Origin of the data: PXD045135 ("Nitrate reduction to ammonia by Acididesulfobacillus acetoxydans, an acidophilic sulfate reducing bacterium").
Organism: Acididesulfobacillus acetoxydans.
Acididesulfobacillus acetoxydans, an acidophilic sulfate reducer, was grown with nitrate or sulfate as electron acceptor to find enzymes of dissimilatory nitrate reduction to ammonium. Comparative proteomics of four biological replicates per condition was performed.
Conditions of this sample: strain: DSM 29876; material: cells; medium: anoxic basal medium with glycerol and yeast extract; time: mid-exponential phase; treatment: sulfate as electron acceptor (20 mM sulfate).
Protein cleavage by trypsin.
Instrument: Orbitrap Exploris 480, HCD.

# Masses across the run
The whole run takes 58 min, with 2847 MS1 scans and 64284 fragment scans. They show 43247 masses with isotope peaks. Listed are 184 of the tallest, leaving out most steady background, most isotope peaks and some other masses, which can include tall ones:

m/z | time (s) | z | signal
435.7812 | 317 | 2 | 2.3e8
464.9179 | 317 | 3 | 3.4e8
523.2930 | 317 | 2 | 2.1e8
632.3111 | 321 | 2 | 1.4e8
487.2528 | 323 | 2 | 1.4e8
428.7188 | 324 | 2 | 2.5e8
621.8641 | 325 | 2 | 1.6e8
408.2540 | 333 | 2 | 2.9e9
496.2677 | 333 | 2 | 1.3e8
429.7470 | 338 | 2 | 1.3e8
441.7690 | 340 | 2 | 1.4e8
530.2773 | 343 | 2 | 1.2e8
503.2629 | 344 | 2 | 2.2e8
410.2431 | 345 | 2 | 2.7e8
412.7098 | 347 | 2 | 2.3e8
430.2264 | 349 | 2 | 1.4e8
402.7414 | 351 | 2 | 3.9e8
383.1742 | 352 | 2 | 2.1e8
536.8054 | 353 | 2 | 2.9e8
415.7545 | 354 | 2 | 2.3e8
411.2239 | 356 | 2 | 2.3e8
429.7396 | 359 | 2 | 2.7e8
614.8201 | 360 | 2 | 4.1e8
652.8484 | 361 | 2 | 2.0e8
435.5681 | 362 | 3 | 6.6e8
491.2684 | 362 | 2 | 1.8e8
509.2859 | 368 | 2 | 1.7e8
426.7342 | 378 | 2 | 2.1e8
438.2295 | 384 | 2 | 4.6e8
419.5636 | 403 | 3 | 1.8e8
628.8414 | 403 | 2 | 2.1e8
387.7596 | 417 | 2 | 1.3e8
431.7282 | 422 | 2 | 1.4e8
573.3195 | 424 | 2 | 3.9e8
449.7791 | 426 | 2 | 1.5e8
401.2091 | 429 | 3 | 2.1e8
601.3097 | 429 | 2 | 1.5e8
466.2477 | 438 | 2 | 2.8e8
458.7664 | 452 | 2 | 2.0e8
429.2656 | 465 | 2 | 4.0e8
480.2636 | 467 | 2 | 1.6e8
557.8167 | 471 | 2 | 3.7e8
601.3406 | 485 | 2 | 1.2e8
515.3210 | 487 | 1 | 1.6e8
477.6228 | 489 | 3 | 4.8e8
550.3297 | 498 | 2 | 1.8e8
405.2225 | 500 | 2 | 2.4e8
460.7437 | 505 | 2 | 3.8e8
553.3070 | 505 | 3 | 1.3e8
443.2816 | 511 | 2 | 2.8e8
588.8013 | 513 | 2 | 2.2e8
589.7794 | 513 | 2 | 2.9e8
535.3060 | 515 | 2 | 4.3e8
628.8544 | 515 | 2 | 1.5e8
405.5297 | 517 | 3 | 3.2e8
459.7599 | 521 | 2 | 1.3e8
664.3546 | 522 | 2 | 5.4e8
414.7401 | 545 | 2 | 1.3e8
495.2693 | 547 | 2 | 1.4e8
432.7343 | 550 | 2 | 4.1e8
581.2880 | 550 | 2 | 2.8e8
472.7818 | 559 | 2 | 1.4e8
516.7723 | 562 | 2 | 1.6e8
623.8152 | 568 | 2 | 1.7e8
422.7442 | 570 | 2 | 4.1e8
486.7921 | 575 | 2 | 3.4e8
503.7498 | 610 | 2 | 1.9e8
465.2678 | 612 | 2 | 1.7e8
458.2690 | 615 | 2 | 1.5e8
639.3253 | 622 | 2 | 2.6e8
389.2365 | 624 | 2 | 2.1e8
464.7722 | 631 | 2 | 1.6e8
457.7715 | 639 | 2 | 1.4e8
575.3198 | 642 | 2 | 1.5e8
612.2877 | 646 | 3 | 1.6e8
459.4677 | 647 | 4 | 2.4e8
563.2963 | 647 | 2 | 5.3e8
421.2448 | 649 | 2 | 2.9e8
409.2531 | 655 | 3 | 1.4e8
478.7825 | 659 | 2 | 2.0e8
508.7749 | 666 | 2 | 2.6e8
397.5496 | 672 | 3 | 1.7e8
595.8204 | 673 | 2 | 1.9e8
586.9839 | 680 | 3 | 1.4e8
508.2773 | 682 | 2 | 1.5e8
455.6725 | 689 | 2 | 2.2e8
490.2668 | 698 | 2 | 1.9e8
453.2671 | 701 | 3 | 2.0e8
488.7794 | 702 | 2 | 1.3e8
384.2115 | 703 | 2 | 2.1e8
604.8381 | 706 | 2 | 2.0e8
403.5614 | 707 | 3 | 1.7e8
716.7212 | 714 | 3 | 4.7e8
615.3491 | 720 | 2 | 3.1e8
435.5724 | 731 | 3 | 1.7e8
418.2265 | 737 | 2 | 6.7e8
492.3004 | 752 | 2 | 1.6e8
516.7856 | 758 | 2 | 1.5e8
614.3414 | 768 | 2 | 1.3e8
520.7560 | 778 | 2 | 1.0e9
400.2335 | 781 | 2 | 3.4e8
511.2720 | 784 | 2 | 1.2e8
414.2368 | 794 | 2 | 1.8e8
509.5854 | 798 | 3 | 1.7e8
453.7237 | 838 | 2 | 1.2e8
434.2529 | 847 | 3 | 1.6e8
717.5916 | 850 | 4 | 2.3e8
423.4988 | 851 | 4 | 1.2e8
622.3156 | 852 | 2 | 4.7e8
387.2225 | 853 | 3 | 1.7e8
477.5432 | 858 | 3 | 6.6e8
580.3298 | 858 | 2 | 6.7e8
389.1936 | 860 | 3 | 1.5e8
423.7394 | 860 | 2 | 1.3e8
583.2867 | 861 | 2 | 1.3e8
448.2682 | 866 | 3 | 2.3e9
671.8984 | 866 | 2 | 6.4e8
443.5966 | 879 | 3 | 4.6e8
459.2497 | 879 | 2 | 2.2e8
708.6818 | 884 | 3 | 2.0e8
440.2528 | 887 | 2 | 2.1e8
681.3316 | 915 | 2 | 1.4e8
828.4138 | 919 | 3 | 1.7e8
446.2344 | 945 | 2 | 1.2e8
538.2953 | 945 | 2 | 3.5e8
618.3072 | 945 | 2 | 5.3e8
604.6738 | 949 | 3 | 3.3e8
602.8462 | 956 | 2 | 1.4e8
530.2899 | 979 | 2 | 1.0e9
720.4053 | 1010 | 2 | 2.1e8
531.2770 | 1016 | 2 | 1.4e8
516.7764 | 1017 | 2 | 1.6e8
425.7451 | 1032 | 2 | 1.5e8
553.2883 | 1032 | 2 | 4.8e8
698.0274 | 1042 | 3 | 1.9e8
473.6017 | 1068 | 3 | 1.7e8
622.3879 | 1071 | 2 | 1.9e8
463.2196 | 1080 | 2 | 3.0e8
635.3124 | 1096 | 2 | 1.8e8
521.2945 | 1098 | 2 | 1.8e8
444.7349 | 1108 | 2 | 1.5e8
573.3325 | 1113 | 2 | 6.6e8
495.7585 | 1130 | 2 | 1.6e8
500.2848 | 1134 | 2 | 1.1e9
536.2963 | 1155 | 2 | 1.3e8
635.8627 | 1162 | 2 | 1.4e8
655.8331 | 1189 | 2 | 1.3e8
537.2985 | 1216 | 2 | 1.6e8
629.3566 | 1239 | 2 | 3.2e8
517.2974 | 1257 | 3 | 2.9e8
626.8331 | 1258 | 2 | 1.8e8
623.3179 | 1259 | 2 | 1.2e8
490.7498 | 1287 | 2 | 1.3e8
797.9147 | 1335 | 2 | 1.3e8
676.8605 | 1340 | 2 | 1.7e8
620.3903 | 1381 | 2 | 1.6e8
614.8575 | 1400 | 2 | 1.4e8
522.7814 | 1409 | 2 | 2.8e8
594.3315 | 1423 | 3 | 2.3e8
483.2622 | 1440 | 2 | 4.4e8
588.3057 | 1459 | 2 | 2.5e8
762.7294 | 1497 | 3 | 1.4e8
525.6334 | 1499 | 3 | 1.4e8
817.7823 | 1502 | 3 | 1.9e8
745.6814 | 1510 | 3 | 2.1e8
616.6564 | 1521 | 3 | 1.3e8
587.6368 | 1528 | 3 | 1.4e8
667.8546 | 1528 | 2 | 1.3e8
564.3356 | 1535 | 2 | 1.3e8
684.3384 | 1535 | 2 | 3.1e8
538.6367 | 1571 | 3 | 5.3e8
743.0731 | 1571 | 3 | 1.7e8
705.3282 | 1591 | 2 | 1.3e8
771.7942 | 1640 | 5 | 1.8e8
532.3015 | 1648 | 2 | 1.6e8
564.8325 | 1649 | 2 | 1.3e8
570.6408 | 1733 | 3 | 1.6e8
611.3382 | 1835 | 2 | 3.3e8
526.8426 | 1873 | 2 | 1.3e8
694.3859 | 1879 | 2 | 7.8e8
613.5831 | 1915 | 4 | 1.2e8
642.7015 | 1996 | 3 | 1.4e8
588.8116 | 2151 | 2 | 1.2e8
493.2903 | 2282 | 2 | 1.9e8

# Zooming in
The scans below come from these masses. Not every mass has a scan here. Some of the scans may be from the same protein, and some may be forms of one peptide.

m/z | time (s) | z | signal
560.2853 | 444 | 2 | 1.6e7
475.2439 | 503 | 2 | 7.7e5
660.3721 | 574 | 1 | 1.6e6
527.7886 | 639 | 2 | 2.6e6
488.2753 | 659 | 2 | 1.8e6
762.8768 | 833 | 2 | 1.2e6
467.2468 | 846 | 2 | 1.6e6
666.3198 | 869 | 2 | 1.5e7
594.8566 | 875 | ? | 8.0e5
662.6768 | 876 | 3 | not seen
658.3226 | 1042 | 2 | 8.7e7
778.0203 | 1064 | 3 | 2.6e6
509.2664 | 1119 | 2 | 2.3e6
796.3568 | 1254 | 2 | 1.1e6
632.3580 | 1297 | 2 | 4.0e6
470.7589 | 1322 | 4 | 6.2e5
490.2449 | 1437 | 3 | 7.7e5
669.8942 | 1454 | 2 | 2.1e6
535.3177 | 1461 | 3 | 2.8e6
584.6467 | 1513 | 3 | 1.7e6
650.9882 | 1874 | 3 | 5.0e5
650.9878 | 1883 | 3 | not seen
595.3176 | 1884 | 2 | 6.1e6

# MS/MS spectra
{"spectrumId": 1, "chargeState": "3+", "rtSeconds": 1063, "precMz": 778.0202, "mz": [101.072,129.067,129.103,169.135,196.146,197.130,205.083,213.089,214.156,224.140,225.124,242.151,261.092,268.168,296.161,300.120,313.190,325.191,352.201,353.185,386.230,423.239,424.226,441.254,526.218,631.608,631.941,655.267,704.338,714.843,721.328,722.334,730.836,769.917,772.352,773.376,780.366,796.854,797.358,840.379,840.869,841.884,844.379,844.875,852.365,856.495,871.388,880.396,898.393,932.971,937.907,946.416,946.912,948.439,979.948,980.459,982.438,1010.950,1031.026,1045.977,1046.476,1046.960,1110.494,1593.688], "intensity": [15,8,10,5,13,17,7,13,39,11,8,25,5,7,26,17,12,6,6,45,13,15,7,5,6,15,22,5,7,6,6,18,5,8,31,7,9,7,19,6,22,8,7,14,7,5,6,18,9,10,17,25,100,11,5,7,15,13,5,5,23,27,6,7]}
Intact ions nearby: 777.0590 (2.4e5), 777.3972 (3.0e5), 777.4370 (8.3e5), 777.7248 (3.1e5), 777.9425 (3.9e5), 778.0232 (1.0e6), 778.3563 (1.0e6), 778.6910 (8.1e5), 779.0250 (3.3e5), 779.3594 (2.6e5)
Shortlist: unknown

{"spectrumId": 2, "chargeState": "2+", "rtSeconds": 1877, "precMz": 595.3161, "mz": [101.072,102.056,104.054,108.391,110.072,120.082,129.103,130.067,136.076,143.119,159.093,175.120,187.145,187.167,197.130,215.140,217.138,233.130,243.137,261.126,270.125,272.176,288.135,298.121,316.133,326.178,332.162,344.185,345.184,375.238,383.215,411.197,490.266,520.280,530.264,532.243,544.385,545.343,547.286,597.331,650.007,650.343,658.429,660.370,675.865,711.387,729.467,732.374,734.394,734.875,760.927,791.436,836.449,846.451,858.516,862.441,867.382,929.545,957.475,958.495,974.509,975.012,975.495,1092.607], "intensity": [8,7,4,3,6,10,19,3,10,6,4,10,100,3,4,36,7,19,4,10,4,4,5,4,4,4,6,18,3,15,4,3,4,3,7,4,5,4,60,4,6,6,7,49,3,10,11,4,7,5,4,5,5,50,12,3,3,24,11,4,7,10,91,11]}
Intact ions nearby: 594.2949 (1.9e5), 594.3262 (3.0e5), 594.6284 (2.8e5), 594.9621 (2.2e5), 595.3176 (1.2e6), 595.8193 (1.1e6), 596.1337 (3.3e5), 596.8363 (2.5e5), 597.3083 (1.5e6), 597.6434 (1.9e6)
Shortlist:
  TIEWLGDSLR	99%
From: Methylthioribose-1-phosphate isomerase (mtnA, A0A8S0X6P2)
Peak labels:
m/z 102.06: Imm-E
m/z 159.09: Imm-W
m/z 175.12: y(1)+
m/z 187.15: a(2)+
m/z 197.13: b(2)-H2O+
m/z 215.14: b(2)+
m/z 243.14: int(IE)
m/z 288.14: int(EW-CO)
m/z 298.12: int(EW-H2O)
m/z 316.13: int(EW)
m/z 344.19: b(3)+
m/z 375.24: y(3)+
m/z 490.27: y(4)+
m/z 530.26: b(4)+
m/z 547.29: y(5)+
m/z 660.37: y(6)+
m/z 846.45: y(7)+
m/z 975.50: y(8)+

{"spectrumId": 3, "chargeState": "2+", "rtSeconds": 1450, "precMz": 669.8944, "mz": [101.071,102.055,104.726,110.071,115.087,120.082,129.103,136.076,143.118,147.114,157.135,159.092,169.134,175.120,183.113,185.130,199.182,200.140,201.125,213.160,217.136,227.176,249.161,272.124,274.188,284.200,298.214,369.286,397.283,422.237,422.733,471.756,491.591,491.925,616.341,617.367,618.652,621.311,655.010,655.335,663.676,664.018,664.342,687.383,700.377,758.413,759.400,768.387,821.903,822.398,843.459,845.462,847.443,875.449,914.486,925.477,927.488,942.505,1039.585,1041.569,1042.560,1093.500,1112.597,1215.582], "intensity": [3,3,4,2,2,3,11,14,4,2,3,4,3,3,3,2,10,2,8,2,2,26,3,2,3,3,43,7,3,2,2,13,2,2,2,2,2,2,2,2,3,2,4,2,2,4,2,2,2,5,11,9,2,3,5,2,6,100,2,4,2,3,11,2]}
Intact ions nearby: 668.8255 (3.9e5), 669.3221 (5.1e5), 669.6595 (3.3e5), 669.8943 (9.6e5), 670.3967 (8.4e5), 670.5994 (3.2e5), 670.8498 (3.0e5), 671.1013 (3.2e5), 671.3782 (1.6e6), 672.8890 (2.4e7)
Shortlist:
  ILAVPSAAVNEVR	99%
From: Formamidopyrimidine-DNA glycosylase (mutM, A0A8S0VXS2)
Peak labels:
m/z 102.06: Imm-E
m/z 157.14: int(LA-CO)
m/z 175.12: y(1)+
m/z 185.13: int(LA)
m/z 199.18: a(2)+
m/z 227.18: b(2)+
m/z 274.19: y(2)+
m/z 284.20: int(LAV)
m/z 298.21: b(3)+
m/z 369.29: a(4)+
m/z 397.28: b(4)+
m/z 471.76: y(9)++
m/z 616.34: y(5)+
m/z 687.38: y(6)+
m/z 758.41: y(7)+
m/z 845.46: y(8)+
m/z 925.48: y(9)-NH3+
m/z 942.51: y(9)+
m/z 1041.57: y(10)+
m/z 1112.60: y(11)+

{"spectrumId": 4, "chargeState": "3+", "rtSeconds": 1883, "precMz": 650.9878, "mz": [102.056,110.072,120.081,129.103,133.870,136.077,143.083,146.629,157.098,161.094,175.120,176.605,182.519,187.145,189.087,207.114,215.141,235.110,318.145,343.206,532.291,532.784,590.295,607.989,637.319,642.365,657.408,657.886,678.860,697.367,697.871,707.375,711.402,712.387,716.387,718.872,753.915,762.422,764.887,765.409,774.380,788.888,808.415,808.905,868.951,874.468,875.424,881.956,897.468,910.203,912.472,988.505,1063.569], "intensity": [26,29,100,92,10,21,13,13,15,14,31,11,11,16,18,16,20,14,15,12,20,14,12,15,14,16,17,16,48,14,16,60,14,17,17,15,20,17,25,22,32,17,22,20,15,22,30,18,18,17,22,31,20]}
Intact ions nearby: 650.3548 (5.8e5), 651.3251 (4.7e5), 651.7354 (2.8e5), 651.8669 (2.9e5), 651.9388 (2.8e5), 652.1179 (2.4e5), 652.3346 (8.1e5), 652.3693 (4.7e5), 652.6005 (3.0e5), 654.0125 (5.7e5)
Shortlist:
  STFSDGPGTLLTHMYPAR	99%
From: Aspartokinase (DEACI_2486, A0A8S0XXK4)
Peak labels:
m/z 110.07: Imm-H
m/z 120.08: Imm-F
m/z 136.08: Imm-Y
m/z 161.09: a(2)+
m/z 175.12: y(1)+
m/z 187.15: int(TL-CO)
m/z 189.09: b(2)+
m/z 207.11: int(FS-CO)
m/z 215.14: int(TL)
m/z 235.11: int(FS)
m/z 318.15: b(3)-H2O+
m/z 343.21: y(3)+
m/z 637.32: y(5)+
m/z 678.86: y(12)++
m/z 707.38: y(13)++
m/z 764.89: y(14)++
m/z 774.38: y(6)+
m/z 808.42: y(15)++
m/z 875.42: y(7)+
m/z 988.51: y(8)+

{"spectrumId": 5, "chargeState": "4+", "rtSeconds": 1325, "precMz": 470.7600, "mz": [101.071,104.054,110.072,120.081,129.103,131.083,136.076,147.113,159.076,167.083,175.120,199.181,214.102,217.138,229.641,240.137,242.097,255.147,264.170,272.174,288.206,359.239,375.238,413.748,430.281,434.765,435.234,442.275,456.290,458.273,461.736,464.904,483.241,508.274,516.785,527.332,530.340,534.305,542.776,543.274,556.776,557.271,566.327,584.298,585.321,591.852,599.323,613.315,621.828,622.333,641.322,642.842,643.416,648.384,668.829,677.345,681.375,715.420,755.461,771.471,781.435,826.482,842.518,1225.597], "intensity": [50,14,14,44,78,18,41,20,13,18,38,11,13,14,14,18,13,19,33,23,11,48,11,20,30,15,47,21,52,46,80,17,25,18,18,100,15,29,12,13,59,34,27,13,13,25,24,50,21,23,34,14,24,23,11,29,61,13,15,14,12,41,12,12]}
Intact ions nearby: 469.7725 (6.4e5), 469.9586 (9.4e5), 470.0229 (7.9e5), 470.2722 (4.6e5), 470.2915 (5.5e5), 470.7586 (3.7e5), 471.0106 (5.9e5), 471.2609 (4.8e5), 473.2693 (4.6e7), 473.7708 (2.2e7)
Shortlist:
  KSISYDDRFIQPAAIR	99%
From: ATPase involved in chromosome partitioning (DEACI_0310, A0A8S0W5B9)
Peak labels:
m/z 101.07: Imm-Q
m/z 120.08: Imm-F
m/z 136.08: Imm-Y
m/z 175.12: y(1)+
m/z 240.14: int(PAA)
m/z 264.17: y(5)++
m/z 288.21: y(2)+
m/z 359.24: y(3)+
m/z 430.28: y(4)+
m/z 458.27: y(8)++
m/z 483.24: b(8)++
m/z 527.33: y(5)+
m/z 556.78: b(9)++
m/z 585.32: y(10)-NH3++
m/z 613.32: b(10)++
m/z 642.84: y(11)-NH3++
m/z 668.83: b(11)-NH3++
m/z 677.35: b(11)++

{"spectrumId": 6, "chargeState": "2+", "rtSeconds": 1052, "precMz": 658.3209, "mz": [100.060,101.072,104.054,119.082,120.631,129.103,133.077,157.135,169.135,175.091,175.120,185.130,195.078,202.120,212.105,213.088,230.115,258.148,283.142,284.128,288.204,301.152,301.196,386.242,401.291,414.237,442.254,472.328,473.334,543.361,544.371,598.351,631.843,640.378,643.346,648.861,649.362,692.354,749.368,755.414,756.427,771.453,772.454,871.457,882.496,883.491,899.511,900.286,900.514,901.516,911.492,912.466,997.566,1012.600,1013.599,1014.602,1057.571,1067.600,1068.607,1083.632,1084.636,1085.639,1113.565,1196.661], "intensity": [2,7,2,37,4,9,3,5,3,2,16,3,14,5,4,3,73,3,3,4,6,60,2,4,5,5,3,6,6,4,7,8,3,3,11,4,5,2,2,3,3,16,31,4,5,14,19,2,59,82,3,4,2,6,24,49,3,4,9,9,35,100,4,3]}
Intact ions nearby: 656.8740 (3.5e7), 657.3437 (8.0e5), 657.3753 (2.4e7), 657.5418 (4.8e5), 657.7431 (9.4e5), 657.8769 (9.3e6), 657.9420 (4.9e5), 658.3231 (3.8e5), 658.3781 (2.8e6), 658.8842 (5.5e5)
Shortlist:
  MAGGQDIPIEER	90%
From: Methylthioribose-1-phosphate isomerase (mtnA, A0A8S0X6P2)
Peak labels:
m/z 101.07: Imm-Q
m/z 104.05: Imm-M
m/z 175.09: a(2)+
m/z 175.12: y(1)+
m/z 643.35: y(5)+
m/z 756.43: y(6)+
m/z 871.46: y(7)+
m/z 1113.57: y(10)+
Looks chimeric with: TQAIQNNAALLR/2 at m/z 656.88, with b(2)+ 230.12, y(2)+ 288.20, b(3)+ 301.15, y(3)+ 401.29, b(4)+ 414.24, y(4)+ 472.33, y(5)+ 543.36, y(7)+ 771.45, y(8)+ 899.51, y(9)+ 1012.60, y(10)+ 1083.63

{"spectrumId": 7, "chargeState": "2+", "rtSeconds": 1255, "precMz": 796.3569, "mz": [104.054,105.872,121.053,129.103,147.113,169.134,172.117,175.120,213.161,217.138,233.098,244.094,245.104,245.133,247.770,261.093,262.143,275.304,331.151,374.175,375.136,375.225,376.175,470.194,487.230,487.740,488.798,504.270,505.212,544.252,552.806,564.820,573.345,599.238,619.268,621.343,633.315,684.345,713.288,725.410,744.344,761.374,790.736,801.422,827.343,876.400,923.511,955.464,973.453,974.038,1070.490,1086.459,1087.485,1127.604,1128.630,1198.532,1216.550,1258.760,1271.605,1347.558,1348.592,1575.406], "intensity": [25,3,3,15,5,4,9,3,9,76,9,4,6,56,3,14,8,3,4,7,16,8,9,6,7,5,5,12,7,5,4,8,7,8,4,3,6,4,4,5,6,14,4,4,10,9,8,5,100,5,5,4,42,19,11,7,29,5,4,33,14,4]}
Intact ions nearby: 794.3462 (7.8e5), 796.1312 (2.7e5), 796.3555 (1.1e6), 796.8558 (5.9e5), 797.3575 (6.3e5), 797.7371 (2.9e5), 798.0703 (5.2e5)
Shortlist:
  MLMENPDQEELDK	99%
From: DNA-directed RNA polymerase subunit omega (rpoZ, A0A8S0WHP3)
Peak labels:
m/z 104.05: Imm-M
m/z 129.10: y(1)-H2O+
m/z 147.11: y(1)+
m/z 217.14: a(2)+
m/z 233.10: int(ME-CO)
m/z 244.09: int(EN)
m/z 245.13: b(2)+
m/z 261.09: int(ME)
m/z 262.14: y(2)+
m/z 374.18: int(LME)
m/z 375.14: int(MEN)
m/z 375.23: y(3)+
m/z 376.18: b(3)+
m/z 470.19: int(PDQE)
m/z 487.23: y(8)++
m/z 504.27: y(4)+
m/z 505.21: b(4)+
m/z 544.25: y(9)++
m/z 599.24: int(PDQEE)
m/z 619.27: b(5)+
m/z 633.32: y(5)+
m/z 744.34: y(6)-NH3+
m/z 761.37: y(6)+
m/z 876.40: y(7)+
m/z 973.45: y(8)+
m/z 1070.49: y(9)-NH3+
m/z 1087.49: y(9)+
m/z 1198.53: y(10)-H2O+
m/z 1216.55: y(10)+
m/z 1347.56: y(11)+

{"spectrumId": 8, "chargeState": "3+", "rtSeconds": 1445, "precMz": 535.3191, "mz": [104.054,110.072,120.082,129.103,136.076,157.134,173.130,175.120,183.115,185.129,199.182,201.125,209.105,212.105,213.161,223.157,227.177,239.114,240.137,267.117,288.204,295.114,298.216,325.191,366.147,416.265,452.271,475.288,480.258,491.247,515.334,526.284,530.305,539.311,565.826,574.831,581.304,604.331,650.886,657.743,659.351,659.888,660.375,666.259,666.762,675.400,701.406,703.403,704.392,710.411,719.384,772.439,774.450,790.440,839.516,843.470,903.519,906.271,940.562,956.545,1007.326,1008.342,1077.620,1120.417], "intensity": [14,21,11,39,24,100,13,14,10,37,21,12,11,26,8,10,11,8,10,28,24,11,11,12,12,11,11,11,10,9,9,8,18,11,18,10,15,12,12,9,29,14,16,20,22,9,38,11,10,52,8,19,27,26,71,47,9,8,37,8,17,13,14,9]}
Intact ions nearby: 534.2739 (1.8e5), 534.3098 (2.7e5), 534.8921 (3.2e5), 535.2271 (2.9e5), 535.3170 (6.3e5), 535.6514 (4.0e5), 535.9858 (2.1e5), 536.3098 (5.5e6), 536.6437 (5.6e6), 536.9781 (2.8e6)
Shortlist:
  AITGIAHTPNIVQLR	99%
From: Aspartokinase (DEACI_2486, A0A8S0XXK4)
Peak labels:
m/z 110.07: Imm-H
m/z 157.13: a(2)+
m/z 175.12: y(1)+
m/z 185.13: b(2)+
m/z 209.11: int(AH)
m/z 212.11: int(PN)
m/z 213.16: int(IV)
m/z 239.11: int(HT)
m/z 288.20: y(2)+
m/z 325.19: b(4)-H2O+
m/z 416.27: y(3)+
m/z 480.26: b(10)-NH3++
m/z 515.33: y(4)+
m/z 530.31: y(9)-H2O++
m/z 539.31: y(9)++
m/z 565.83: y(10)-H2O++
m/z 574.83: y(10)++
m/z 650.89: y(12)-H2O++
m/z 659.89: y(12)++
m/z 701.41: y(13)-H2O++
m/z 710.41: y(13)++
m/z 839.52: y(7)+
m/z 940.56: y(8)+
m/z 1077.62: y(9)+
Looks chimeric with: MYAVIETGGK/2 at m/z 534.78, with b(2)+ 295.11, b(3)+ 366.15, y(5)+ 491.25, y(6)+ 604.33, y(7)+ 703.40

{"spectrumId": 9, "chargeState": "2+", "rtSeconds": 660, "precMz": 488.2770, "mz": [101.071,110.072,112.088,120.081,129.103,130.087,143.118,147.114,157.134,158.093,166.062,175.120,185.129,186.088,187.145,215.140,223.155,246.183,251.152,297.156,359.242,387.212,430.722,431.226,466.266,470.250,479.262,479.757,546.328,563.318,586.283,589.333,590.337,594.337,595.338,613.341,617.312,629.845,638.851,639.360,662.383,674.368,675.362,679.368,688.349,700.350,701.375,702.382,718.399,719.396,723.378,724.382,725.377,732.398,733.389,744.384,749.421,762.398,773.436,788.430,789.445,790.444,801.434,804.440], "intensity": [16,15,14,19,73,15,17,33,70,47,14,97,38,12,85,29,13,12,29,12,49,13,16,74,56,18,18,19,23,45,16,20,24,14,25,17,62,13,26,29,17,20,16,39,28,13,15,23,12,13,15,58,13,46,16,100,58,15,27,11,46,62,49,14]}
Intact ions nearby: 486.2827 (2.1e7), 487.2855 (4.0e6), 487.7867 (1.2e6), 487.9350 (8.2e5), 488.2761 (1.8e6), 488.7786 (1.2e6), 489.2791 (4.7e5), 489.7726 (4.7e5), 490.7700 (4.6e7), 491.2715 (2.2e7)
Shortlist:
  TIMRDAIR	80%
From: ATPase involved in chromosome partitioning (DEACI_0310, A0A8S0W5B9), if the peptide is right
Peak labels:
m/z 112.09: Imm-R-NH3
m/z 158.09: y(1)-NH3+
m/z 175.12: y(1)+
m/z 187.15: a(2)+
m/z 215.14: b(2)+
m/z 359.24: y(3)+
m/z 613.34: y(5)-NH3+
m/z 617.31: b(5)+
m/z 688.35: b(6)+
m/z 744.38: y(6)-NH3+
m/z 773.44: a(7)+
m/z 801.43: b(7)+

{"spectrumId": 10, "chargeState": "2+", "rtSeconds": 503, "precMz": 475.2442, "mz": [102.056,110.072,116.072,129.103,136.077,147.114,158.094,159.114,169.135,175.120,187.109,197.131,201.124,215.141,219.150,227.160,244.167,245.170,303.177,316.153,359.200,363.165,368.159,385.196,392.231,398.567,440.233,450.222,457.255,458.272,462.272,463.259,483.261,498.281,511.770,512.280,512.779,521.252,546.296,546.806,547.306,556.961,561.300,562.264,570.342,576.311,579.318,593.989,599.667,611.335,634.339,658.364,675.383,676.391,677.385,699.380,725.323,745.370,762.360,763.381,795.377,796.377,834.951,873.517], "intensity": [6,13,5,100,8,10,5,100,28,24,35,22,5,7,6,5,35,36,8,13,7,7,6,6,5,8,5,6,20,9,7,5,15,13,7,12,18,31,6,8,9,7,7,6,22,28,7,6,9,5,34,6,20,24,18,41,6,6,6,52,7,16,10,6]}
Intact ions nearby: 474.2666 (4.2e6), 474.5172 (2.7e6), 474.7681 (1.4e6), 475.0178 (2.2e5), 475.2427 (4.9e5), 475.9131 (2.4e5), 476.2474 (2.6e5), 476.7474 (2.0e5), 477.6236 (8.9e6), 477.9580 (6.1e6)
Shortlist:
  SVEIAM[Oxidation]QR	99%
From: Aspartokinase (DEACI_2486, A0A8S0XXK4)
Peak labels:
m/z 102.06: Imm-E
m/z 158.09: y(1)-NH3+
m/z 159.11: a(2)+
m/z 175.12: y(1)+
m/z 187.11: b(2)+
m/z 303.18: y(2)+
m/z 316.15: b(3)+
m/z 457.26: y(4)-CH4SO+
m/z 521.25: y(4)+
m/z 570.34: y(5)-CH4SO+
m/z 634.34: y(5)+
m/z 699.38: y(6)-CH4SO+
m/z 745.37: y(6)-H2O+
m/z 763.38: y(6)+

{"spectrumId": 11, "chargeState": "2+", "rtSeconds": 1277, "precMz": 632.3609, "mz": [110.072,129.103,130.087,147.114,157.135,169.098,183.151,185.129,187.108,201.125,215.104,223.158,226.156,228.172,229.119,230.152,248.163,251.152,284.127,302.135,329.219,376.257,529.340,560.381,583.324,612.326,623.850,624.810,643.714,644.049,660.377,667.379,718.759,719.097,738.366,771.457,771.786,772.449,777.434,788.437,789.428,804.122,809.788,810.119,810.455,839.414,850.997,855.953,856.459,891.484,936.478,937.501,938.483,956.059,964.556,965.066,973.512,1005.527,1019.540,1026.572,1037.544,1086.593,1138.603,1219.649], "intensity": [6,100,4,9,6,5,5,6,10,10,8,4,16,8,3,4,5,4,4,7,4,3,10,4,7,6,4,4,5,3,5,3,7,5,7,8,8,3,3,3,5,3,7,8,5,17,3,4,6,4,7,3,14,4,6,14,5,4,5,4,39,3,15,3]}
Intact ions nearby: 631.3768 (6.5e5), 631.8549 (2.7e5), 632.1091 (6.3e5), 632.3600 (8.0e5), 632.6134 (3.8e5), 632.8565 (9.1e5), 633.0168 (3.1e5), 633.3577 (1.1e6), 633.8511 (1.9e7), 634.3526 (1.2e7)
Shortlist: unknown

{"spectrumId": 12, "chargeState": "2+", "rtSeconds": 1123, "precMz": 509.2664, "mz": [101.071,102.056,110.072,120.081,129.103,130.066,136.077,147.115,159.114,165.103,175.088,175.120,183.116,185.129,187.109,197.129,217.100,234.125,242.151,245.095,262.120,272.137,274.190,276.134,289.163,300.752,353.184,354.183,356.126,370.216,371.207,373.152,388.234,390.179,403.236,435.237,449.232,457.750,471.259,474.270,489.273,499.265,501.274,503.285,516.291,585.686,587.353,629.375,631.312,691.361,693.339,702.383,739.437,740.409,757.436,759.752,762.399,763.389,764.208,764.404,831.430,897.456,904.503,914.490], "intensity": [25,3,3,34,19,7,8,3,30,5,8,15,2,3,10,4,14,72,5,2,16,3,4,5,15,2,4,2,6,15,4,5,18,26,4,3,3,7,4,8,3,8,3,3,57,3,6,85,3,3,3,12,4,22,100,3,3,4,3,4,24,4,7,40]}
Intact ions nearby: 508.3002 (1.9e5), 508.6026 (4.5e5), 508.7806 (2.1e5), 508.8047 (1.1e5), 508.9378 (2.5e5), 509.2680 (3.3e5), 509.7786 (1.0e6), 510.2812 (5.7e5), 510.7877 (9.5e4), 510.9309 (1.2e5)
Shortlist:
  SVEDLAEVR	90%
From: Methylthioribose-1-phosphate isomerase (mtnA, A0A8S0X6P2)
Peak labels:
m/z 102.06: Imm-E
m/z 159.11: a(2)+
m/z 175.12: y(1)+
m/z 187.11: b(2)+
m/z 274.19: y(2)+
m/z 403.24: y(3)+
m/z 474.27: y(4)+
m/z 587.35: y(5)+
m/z 702.38: y(6)+
m/z 831.43: y(7)+

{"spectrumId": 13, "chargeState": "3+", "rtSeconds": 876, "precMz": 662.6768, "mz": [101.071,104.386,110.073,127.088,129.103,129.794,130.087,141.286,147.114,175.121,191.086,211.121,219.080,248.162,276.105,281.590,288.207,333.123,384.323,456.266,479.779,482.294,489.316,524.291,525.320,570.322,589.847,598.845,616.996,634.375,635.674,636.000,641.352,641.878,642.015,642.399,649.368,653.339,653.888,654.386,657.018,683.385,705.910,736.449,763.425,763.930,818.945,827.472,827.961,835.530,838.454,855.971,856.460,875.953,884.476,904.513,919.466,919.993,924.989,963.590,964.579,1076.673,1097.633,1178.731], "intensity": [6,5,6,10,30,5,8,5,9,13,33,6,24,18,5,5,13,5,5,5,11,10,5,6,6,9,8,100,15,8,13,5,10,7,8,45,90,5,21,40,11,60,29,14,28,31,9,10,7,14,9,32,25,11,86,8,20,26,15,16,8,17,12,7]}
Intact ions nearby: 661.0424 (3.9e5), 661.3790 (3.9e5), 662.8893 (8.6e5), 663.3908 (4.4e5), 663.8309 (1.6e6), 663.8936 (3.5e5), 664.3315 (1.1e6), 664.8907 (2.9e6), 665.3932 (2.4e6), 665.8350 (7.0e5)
Shortlist:
  M[Oxidation]AGGQDIPIEERAGKEIR	99%
From: Methylthioribose-1-phosphate isomerase (mtnA, A0A8S0X6P2)
Peak labels:
m/z 101.07: Imm-Q
m/z 175.12: y(1)+
m/z 191.09: a(2)+
m/z 219.08: b(2)+
m/z 276.11: b(3)+
m/z 288.21: y(2)+
m/z 333.12: b(4)+
m/z 479.78: y(8)++
m/z 649.37: y(11)++
m/z 705.91: y(12)++
m/z 763.43: y(13)++
m/z 763.93: y(13)++ isotope
m/z 818.95: y(14)-NH3++
m/z 855.97: y(15)++
m/z 875.95: y(16)-NH3++
m/z 884.48: y(16)++
m/z 919.99: y(17)++

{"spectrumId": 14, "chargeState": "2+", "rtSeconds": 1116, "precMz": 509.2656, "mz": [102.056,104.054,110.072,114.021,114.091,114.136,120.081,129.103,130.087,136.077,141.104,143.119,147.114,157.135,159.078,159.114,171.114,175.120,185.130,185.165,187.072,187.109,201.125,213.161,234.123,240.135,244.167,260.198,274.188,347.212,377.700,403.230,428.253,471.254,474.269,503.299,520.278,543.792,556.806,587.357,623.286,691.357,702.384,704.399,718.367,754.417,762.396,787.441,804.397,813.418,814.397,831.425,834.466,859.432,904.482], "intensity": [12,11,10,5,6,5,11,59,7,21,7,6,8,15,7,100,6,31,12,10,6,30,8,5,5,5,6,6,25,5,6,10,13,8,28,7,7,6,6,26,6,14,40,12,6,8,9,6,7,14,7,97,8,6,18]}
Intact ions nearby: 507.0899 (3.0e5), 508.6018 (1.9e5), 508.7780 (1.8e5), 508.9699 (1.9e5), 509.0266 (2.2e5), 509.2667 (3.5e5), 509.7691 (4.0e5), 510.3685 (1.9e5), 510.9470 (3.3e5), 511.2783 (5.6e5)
The same precursor as scan 12 and at about the same time. Recurring here: that scan's b(2)+, y(1)+, y(2)+, y(3)+, y(4)+, y(5)+, y(6)+ and y(7)+.
Shortlist:
  SVEDLAEVR	99%
From: Methylthioribose-1-phosphate isomerase (mtnA, A0A8S0X6P2)
Peak labels:
m/z 102.06: Imm-E
m/z 157.14: int(LA-CO)
m/z 159.11: a(2)+
m/z 175.12: y(1)+
m/z 185.13: int(LA)
m/z 187.11: b(2)+
m/z 274.19: y(2)+
m/z 403.23: y(3)+
m/z 474.27: y(4)+
m/z 587.36: y(5)+
m/z 702.38: y(6)+
m/z 813.42: y(7)-H2O+
m/z 814.40: y(7)-NH3+
m/z 831.43: y(7)+

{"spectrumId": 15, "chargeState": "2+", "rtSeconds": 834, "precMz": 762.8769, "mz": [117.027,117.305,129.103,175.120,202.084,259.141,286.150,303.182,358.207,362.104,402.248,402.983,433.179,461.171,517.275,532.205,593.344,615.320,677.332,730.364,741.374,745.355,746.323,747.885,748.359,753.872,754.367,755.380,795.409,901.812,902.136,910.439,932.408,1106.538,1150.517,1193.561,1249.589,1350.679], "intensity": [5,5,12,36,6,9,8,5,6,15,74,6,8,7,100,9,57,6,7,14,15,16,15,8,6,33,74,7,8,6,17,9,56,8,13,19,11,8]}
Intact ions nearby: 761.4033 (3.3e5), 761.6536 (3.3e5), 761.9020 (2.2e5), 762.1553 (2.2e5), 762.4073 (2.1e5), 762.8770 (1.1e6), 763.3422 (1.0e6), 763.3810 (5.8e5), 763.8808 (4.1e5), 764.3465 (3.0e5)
Shortlist:
  NSISGRDSDFAVTR	99%
From: 23S rRNA (Uracil(1939)-C(5))-methyltransferase RlmD (DEACI_2851, A0A8S0X6B6)
Peak labels:
m/z 175.12: y(1)+
m/z 202.08: b(2)+
m/z 259.14: y(2)-NH3+
m/z 358.21: y(3)-NH3+
m/z 593.34: y(5)+
m/z 615.32: b(6)+
m/z 730.36: b(7)+
m/z 753.87: precursor-H2O++
m/z 754.37: precursor-NH3++
m/z 795.41: y(7)+
m/z 910.44: y(8)+
m/z 932.41: b(9)+
m/z 1106.54: y(10)-NH3+
m/z 1150.52: b(11)+
m/z 1193.56: y(11)-NH3+
m/z 1249.59: b(12)+

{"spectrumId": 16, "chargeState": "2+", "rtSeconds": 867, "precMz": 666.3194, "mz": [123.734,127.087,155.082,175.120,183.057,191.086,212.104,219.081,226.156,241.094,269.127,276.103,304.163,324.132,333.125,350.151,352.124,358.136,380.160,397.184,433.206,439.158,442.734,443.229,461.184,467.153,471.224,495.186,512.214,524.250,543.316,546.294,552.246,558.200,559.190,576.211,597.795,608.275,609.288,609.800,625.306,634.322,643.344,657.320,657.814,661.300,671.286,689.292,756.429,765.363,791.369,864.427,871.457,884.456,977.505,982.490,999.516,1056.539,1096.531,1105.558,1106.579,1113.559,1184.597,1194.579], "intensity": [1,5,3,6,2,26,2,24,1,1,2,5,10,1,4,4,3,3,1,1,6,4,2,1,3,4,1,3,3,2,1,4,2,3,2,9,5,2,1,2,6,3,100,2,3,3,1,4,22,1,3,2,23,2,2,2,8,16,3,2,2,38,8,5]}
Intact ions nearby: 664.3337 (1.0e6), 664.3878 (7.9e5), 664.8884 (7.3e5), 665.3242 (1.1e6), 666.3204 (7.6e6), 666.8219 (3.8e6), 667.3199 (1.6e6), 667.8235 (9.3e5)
Compared with scan 6, the neutral mass is about 16.00 Da heavier. Shared peaks include scan 6's y(1)+, y(5)+, y(6)+, y(7)+ and y(10)+.
Shortlist:
  M[Oxidation]AGGQDIPIEER	99%
From: Methylthioribose-1-phosphate isomerase (mtnA, A0A8S0X6P2)
Peak labels:
m/z 155.08: b(2)-CH4SO+
m/z 175.12: y(1)+
m/z 191.09: a(2)+
m/z 212.10: b(3)-CH4SO+
m/z 219.08: b(2)+
m/z 269.13: b(4)-CH4SO+
m/z 276.10: b(3)+
m/z 304.16: y(2)+
m/z 333.13: b(4)+
m/z 358.14: int(GGQD)
m/z 397.18: b(5)-CH4SO+
m/z 433.21: y(3)+
m/z 461.18: b(5)+
m/z 512.21: b(6)-CH4SO+
m/z 546.29: y(4)+
m/z 558.20: b(6)-H2O+
m/z 559.19: b(6)-NH3+
m/z 576.21: b(6)+
m/z 634.32: precursor-CH4SO++
m/z 643.34: y(5)+
m/z 657.32: precursor-H2O++
m/z 661.30: a(7)+
m/z 671.29: b(7)-H2O+
m/z 689.29: b(7)+
m/z 756.43: y(6)+
m/z 871.46: y(7)+
m/z 982.49: y(8)-NH3+
m/z 999.52: y(8)+
m/z 1056.54: y(9)+
m/z 1096.53: y(10)-NH3+
m/z 1113.56: y(10)+
m/z 1184.60: y(11)+

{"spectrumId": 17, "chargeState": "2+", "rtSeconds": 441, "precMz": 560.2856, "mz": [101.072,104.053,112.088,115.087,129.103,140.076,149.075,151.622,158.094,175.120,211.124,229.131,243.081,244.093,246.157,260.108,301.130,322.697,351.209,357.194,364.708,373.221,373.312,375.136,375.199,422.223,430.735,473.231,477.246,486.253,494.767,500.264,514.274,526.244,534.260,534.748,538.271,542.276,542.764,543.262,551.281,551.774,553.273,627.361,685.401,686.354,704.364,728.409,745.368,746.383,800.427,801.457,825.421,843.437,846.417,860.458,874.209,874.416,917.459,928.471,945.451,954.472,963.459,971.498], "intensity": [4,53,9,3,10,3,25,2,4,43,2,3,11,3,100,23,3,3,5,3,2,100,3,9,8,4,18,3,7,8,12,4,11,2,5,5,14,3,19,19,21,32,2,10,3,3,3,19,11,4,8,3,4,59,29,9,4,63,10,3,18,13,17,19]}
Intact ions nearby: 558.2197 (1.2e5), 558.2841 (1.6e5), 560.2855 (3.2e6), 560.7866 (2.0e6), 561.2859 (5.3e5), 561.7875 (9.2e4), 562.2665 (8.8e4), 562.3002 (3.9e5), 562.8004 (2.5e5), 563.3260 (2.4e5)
Shortlist:
  MQDTLREAR	99%
From: Methylthioribose-1-phosphate isomerase (mtnA, A0A8S0X6P2)
Peak labels:
m/z 101.07: Imm-Q
m/z 104.05: Imm-M
m/z 112.09: Imm-R-NH3
m/z 158.09: y(1)-NH3+
m/z 175.12: y(1)+
m/z 229.13: y(2)-NH3+
m/z 243.08: b(2)-NH3+
m/z 244.09: int(QD)
m/z 246.16: y(2)+
m/z 260.11: b(2)+
m/z 322.70: y(5)++
m/z 357.19: y(3)-H2O+
m/z 364.71: y(6)-NH3++
m/z 373.22: y(6)++
m/z 375.14: b(3)+
m/z 375.20: y(3)+
m/z 422.22: y(7)-NH3++
m/z 430.74: y(7)++
m/z 473.23: b(8)++
m/z 486.25: y(8)-NH3++
m/z 494.77: y(8)++
m/z 514.27: y(4)-NH3+
m/z 551.28: precursor-H2O++
m/z 551.77: precursor-NH3++
m/z 627.36: y(5)-NH3+
m/z 728.41: y(6)-NH3+
m/z 745.37: b(6)+
m/z 843.44: y(7)-NH3+
m/z 846.42: a(7)+
m/z 860.46: y(7)+
m/z 874.42: b(7)+
m/z 917.46: a(8)+
m/z 945.45: b(8)+
m/z 971.50: y(8)-NH3+

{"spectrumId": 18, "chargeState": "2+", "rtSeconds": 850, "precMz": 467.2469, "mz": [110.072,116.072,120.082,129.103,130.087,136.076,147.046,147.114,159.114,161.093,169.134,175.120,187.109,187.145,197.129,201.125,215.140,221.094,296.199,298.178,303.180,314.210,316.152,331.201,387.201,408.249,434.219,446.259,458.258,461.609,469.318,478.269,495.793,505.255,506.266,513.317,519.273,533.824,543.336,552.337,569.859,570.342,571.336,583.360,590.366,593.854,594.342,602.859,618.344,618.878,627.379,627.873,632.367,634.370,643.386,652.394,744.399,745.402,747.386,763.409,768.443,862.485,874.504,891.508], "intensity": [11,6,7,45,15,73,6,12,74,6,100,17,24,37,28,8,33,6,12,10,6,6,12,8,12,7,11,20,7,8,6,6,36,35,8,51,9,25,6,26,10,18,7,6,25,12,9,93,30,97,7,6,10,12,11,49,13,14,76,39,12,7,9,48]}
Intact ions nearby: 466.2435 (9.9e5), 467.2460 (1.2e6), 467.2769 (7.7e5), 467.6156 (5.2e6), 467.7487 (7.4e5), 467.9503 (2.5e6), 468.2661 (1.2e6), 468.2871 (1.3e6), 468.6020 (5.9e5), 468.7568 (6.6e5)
Relative to scan 10, the neutral mass is about 15.99 Da lighter. The peaks in common include scan 10's b(2)+, b(3)+, y(1)+ and y(2)+. Moved by the same mass: that scan's y(4)+ to 505.26, y(5)+ to 618.34, y(6)+ to 747.39.
Shortlist:
  SVEIAMQR	99%
From: Aspartokinase (DEACI_2486, A0A8S0XXK4)
Peak labels:
m/z 159.11: a(2)+
m/z 175.12: y(1)+
m/z 187.11: b(2)+
m/z 303.18: y(2)+
m/z 316.15: b(3)+
m/z 434.22: y(3)+
m/z 505.26: y(4)+
m/z 618.34: y(5)+
m/z 747.39: y(6)+
Looks chimeric with: PVTLVKERFPSK/3 at m/z 467.62, with y(1)+ 147.11, b(2)+ 197.13, b(3)+ 298.18, y(3)+ 331.20, y(4)+ 478.27, y(5)+ 634.37, y(6)+ 763.41, y(7)+ 891.51

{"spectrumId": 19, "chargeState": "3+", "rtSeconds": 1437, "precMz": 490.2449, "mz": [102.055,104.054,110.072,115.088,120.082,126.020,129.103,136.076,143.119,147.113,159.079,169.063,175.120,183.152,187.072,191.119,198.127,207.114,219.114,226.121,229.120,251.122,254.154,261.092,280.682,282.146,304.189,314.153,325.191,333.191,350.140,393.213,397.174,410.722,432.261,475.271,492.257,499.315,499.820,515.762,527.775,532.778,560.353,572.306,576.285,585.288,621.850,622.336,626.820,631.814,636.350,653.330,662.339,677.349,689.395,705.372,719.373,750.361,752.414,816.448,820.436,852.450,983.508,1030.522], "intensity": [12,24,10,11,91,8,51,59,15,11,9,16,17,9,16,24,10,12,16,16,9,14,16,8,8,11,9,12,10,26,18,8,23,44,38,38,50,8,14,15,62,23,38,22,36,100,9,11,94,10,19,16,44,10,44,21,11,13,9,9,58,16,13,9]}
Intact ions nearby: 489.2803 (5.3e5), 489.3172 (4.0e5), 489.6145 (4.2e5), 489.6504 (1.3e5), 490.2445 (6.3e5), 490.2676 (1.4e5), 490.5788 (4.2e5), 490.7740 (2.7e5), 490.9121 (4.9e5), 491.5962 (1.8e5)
Shortlist:
  EGLDAYMEKVSAR	99%
From: Methylthioribose-1-phosphate isomerase (mtnA, A0A8S0X6P2)
Peak labels:
m/z 102.06: a(1)+
m/z 104.05: Imm-M
m/z 136.08: Imm-Y
m/z 159.08: a(2)+
m/z 169.06: b(2)-H2O+
m/z 175.12: y(1)+
m/z 187.07: b(2)+
m/z 229.12: int(LD)
m/z 261.09: int(ME)
m/z 280.68: y(5)++
m/z 282.15: b(3)-H2O+
m/z 333.19: y(3)+
m/z 397.17: b(4)-H2O+
m/z 410.72: y(7)++
m/z 432.26: y(4)+
m/z 492.26: y(8)++
m/z 527.78: y(9)++
m/z 560.35: y(5)+
m/z 576.29: y(10)-H2O++
m/z 585.29: y(10)++
m/z 689.40: y(6)+
m/z 820.44: y(7)+
m/z 983.51: y(8)+

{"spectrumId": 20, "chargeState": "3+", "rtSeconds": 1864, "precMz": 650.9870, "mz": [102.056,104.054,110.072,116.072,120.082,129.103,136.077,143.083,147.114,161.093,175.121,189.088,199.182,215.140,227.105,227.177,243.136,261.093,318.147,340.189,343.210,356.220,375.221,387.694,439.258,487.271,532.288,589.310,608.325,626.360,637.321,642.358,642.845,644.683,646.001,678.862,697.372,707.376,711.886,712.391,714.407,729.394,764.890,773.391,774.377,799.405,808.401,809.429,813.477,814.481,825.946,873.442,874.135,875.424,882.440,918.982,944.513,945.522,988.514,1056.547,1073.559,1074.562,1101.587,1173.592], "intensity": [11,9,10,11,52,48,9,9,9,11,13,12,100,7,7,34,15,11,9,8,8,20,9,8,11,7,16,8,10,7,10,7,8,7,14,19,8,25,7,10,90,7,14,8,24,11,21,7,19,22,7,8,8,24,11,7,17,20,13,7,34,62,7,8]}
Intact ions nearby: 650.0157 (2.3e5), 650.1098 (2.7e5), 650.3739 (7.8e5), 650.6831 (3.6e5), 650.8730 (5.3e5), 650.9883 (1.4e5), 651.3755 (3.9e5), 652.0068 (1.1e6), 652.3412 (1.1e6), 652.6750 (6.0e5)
Same precursor as scan 4 and at about the same time. Recurring here: that scan's y(5)+, y(6)+, y(7)+, y(8)+, y(12)++, y(13)++, y(14)++ and y(15)++.
Shortlist:
  STFSDGPGTLLTHMYPAR	99%
From: Aspartokinase (DEACI_2486, A0A8S0XXK4)
Peak labels:
m/z 104.05: Imm-M
m/z 110.07: Imm-H
m/z 120.08: Imm-F
m/z 136.08: Imm-Y
m/z 161.09: a(2)+
m/z 175.12: y(1)+
m/z 189.09: b(2)+
m/z 318.15: b(3)-H2O+
m/z 343.21: y(3)+
m/z 387.69: y(6)++
m/z 637.32: y(5)+
m/z 678.86: y(12)++
m/z 707.38: y(13)++
m/z 764.89: y(14)++
m/z 774.38: y(6)+
m/z 799.41: y(15)-H2O++
m/z 808.40: y(15)++
m/z 873.44: y(16)-NH3++
m/z 875.42: y(7)+
m/z 988.51: y(8)+
m/z 1101.59: y(9)+
Looks chimeric with: LIEMVPELVEK/2 at m/z 650.37, with y(1)+ 147.11, b(2)+ 227.18, b(3)+ 356.22, y(6)+ 714.41, y(7)+ 813.48, y(8)+ 944.51, y(9)+ 1073.56

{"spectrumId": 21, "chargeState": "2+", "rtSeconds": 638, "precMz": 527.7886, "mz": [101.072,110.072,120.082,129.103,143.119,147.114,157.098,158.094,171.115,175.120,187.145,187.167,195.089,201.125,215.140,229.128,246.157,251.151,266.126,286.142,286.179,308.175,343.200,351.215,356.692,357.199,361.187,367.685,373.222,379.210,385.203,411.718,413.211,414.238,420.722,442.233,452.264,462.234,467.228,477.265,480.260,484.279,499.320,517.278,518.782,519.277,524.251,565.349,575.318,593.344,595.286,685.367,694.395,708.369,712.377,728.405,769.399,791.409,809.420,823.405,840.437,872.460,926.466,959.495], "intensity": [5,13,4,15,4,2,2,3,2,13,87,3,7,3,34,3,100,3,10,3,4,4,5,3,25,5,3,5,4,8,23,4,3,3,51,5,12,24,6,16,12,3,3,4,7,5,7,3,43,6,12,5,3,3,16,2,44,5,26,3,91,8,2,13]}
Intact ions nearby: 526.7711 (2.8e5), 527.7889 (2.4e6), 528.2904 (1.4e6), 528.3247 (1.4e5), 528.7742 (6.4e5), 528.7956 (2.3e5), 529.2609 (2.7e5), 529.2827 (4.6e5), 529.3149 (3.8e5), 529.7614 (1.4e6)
Shortlist:
  TLAGHLTDAR	99%
From: Formamidopyrimidine-DNA glycosylase (mutM, A0A8S0VXS2)
Peak labels:
m/z 110.07: Imm-H
m/z 158.09: y(1)-NH3+
m/z 175.12: y(1)+
m/z 187.15: a(2)+
m/z 195.09: int(GH)
m/z 215.14: b(2)+
m/z 229.13: y(2)-NH3+
m/z 246.16: y(2)+
m/z 251.15: int(HL)
m/z 266.13: int(AGH)
m/z 286.18: b(3)+
m/z 308.18: int(GHL)
m/z 343.20: b(4)+
m/z 356.69: y(6)++
m/z 361.19: y(3)+
m/z 379.21: int(LAGH)
m/z 385.20: y(7)++
m/z 411.72: y(8)-H2O++
m/z 420.72: y(8)++
m/z 452.26: a(5)+
m/z 462.23: y(4)+
m/z 467.23: int(HLTD)
m/z 477.27: y(9)++
m/z 480.26: b(5)+
m/z 518.78: precursor-H2O++
m/z 519.28: precursor-NH3++
m/z 565.35: a(6)+
m/z 575.32: y(5)+
m/z 593.34: b(6)+
m/z 694.40: b(7)+
m/z 712.38: y(6)+
m/z 769.40: y(7)+
m/z 791.41: b(8)-H2O+
m/z 809.42: b(8)+
m/z 823.41: y(8)-NH3+
m/z 840.44: y(8)+

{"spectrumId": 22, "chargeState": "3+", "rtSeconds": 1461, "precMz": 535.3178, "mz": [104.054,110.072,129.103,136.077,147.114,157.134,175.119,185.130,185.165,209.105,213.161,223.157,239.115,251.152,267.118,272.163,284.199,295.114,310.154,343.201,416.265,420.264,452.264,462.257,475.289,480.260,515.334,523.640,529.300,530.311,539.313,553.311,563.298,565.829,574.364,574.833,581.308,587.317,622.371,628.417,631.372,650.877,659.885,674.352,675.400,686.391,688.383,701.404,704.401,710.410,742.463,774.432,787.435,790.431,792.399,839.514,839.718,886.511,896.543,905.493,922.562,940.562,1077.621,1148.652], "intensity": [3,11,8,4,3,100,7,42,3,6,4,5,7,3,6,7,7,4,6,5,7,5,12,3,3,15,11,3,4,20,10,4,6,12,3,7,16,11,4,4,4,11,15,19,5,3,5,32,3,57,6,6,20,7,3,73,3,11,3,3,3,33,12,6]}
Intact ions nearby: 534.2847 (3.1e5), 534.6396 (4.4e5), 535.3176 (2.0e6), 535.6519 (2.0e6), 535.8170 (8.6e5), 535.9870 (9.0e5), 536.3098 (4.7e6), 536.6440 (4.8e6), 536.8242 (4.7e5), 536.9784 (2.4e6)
Same precursor as scan 8 and at about the same time. Shared peaks include that scan's y(4)+, y(7)+, y(8)+, y(9)+, y(9)++, y(10)++, y(12)++ and y(13)++.
Shortlist:
  AITGIAHTPNIVQLR	99%
From: Aspartokinase (DEACI_2486, A0A8S0XXK4)
Peak labels:
m/z 110.07: Imm-H
m/z 157.13: a(2)+
m/z 175.12: y(1)+
m/z 185.13: b(2)+
m/z 185.17: int(IV-CO)
m/z 209.11: int(AH)
m/z 213.16: int(IV)
m/z 239.12: int(HT)
m/z 272.16: int(ITG)
m/z 310.15: int(AHT)
m/z 343.20: b(4)+
m/z 416.27: y(3)+
m/z 420.26: y(7)++
m/z 480.26: b(10)-NH3++
m/z 515.33: y(4)+
m/z 530.31: y(9)-H2O++
m/z 539.31: y(9)++
m/z 565.83: y(10)-H2O++
m/z 574.83: y(10)++
m/z 622.37: y(11)-H2O++
m/z 628.42: y(5)+
m/z 631.37: y(11)++
m/z 650.88: y(12)-H2O++
m/z 659.89: y(12)++
m/z 701.40: y(13)-H2O++
m/z 710.41: y(13)++
m/z 742.46: y(6)+
m/z 839.51: y(7)+
m/z 922.56: y(8)-H2O+
m/z 940.56: y(8)+
m/z 1077.62: y(9)+
m/z 1148.65: y(10)+

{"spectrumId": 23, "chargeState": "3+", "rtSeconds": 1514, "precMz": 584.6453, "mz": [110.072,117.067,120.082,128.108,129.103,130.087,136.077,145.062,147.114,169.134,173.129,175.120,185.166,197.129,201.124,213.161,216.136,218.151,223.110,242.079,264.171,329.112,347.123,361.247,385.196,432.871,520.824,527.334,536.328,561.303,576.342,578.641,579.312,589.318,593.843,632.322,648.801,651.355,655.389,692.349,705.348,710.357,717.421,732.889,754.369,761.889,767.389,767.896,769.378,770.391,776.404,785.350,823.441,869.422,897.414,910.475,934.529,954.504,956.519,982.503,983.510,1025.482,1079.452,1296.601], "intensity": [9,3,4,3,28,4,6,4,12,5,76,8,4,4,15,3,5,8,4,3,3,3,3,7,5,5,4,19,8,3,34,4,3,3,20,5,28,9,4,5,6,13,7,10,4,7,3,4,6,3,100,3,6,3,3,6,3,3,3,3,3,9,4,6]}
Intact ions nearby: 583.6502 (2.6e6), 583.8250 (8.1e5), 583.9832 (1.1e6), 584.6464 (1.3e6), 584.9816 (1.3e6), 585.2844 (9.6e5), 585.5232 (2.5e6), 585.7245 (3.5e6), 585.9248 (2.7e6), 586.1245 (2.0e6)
Compared with scan 5, the neutral mass is about 128.10 Da lighter. Shared peaks include scan 5's y(1)+, y(5)+ and y(5)++.
Shortlist:
  SISYDDRFIQPAAIR	99%
From: ATPase involved in chromosome partitioning (DEACI_0310, A0A8S0W5B9)
Peak labels:
m/z 120.08: Imm-F
m/z 136.08: Imm-Y
m/z 173.13: a(2)+
m/z 175.12: y(1)+
m/z 201.12: b(2)+
m/z 264.17: y(5)++
m/z 527.33: y(5)+
m/z 536.33: y(9)++
m/z 578.64: precursor-H2O+++
m/z 593.84: y(10)++
m/z 651.36: y(11)++
m/z 655.39: y(6)+
m/z 732.89: y(12)++
m/z 767.90: y(13)-NH3++
m/z 776.40: y(13)++

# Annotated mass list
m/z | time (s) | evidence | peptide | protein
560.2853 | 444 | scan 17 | MQDTLREAR | mtnA
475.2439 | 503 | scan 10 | SVEIAM[Oxidation]QR | Aspartokinase (A0A8S0XXK4)
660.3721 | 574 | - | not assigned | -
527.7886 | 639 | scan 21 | TLAGHLTDAR | mutM
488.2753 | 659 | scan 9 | TIMRDAIR (uncertain) | ATPase involved in chromosome partitioning (A0A8S0W5B9), if the peptide is right
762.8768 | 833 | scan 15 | NSISGRDSDFAVTR | 23S rRNA (Uracil(1939)-C(5))-methyltransferase RlmD (A0A8S0X6B6)
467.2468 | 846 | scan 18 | SVEIAMQR | Aspartokinase (A0A8S0XXK4)
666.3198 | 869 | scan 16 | M[Oxidation]AGGQDIPIEER | mtnA
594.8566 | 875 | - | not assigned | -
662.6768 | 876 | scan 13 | M[Oxidation]AGGQDIPIEERAGKEIR | mtnA
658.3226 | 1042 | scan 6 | MAGGQDIPIEER | mtnA
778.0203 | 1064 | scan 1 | not assigned | -
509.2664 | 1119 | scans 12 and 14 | SVEDLAEVR | mtnA
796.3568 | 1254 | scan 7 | MLMENPDQEELDK | rpoZ
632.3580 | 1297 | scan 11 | not assigned | -
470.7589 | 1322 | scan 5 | KSISYDDRFIQPAAIR | ATPase involved in chromosome partitioning (A0A8S0W5B9)
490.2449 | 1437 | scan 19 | EGLDAYMEKVSAR | mtnA
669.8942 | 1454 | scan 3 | ILAVPSAAVNEVR | mutM
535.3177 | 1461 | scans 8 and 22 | AITGIAHTPNIVQLR | Aspartokinase (A0A8S0XXK4)
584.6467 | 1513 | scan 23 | SISYDDRFIQPAAIR | ATPase involved in chromosome partitioning (A0A8S0W5B9)
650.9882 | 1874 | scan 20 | STFSDGPGTLLTHMYPAR | Aspartokinase (A0A8S0XXK4)
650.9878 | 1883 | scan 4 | STFSDGPGTLLTHMYPAR | Aspartokinase (A0A8S0XXK4)
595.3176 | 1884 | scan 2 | TIEWLGDSLR | mtnA

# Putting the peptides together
- Scans 2, 6, 12, 13, 14, 16, 17 and 19: 6 peptides of Methylthioribose-1-phosphate isomerase (mtnA, A0A8S0X6P2). These scans cover residues 3-12, 69-81, 99-116 and 276-293 of its 346 residues.
- Scans 3 and 21: 2 peptides of Formamidopyrimidine-DNA glycosylase (mutM, A0A8S0VXS2). These scans cover residues 13-22 and 116-128 of its 273 residues.
- Scans 4, 8, 10, 18, 20 and 22: 3 peptides of Aspartokinase (DEACI_2486, A0A8S0XXK4). These scans cover residues 236-243, 251-268 and 279-293 of its 424 residues.
- Scans 5 and 23: 2 peptides of ATPase involved in chromosome partitioning (DEACI_0310, A0A8S0W5B9). These scans cover residues 783-798 of its 896 residues. Scan 9 may belong here too.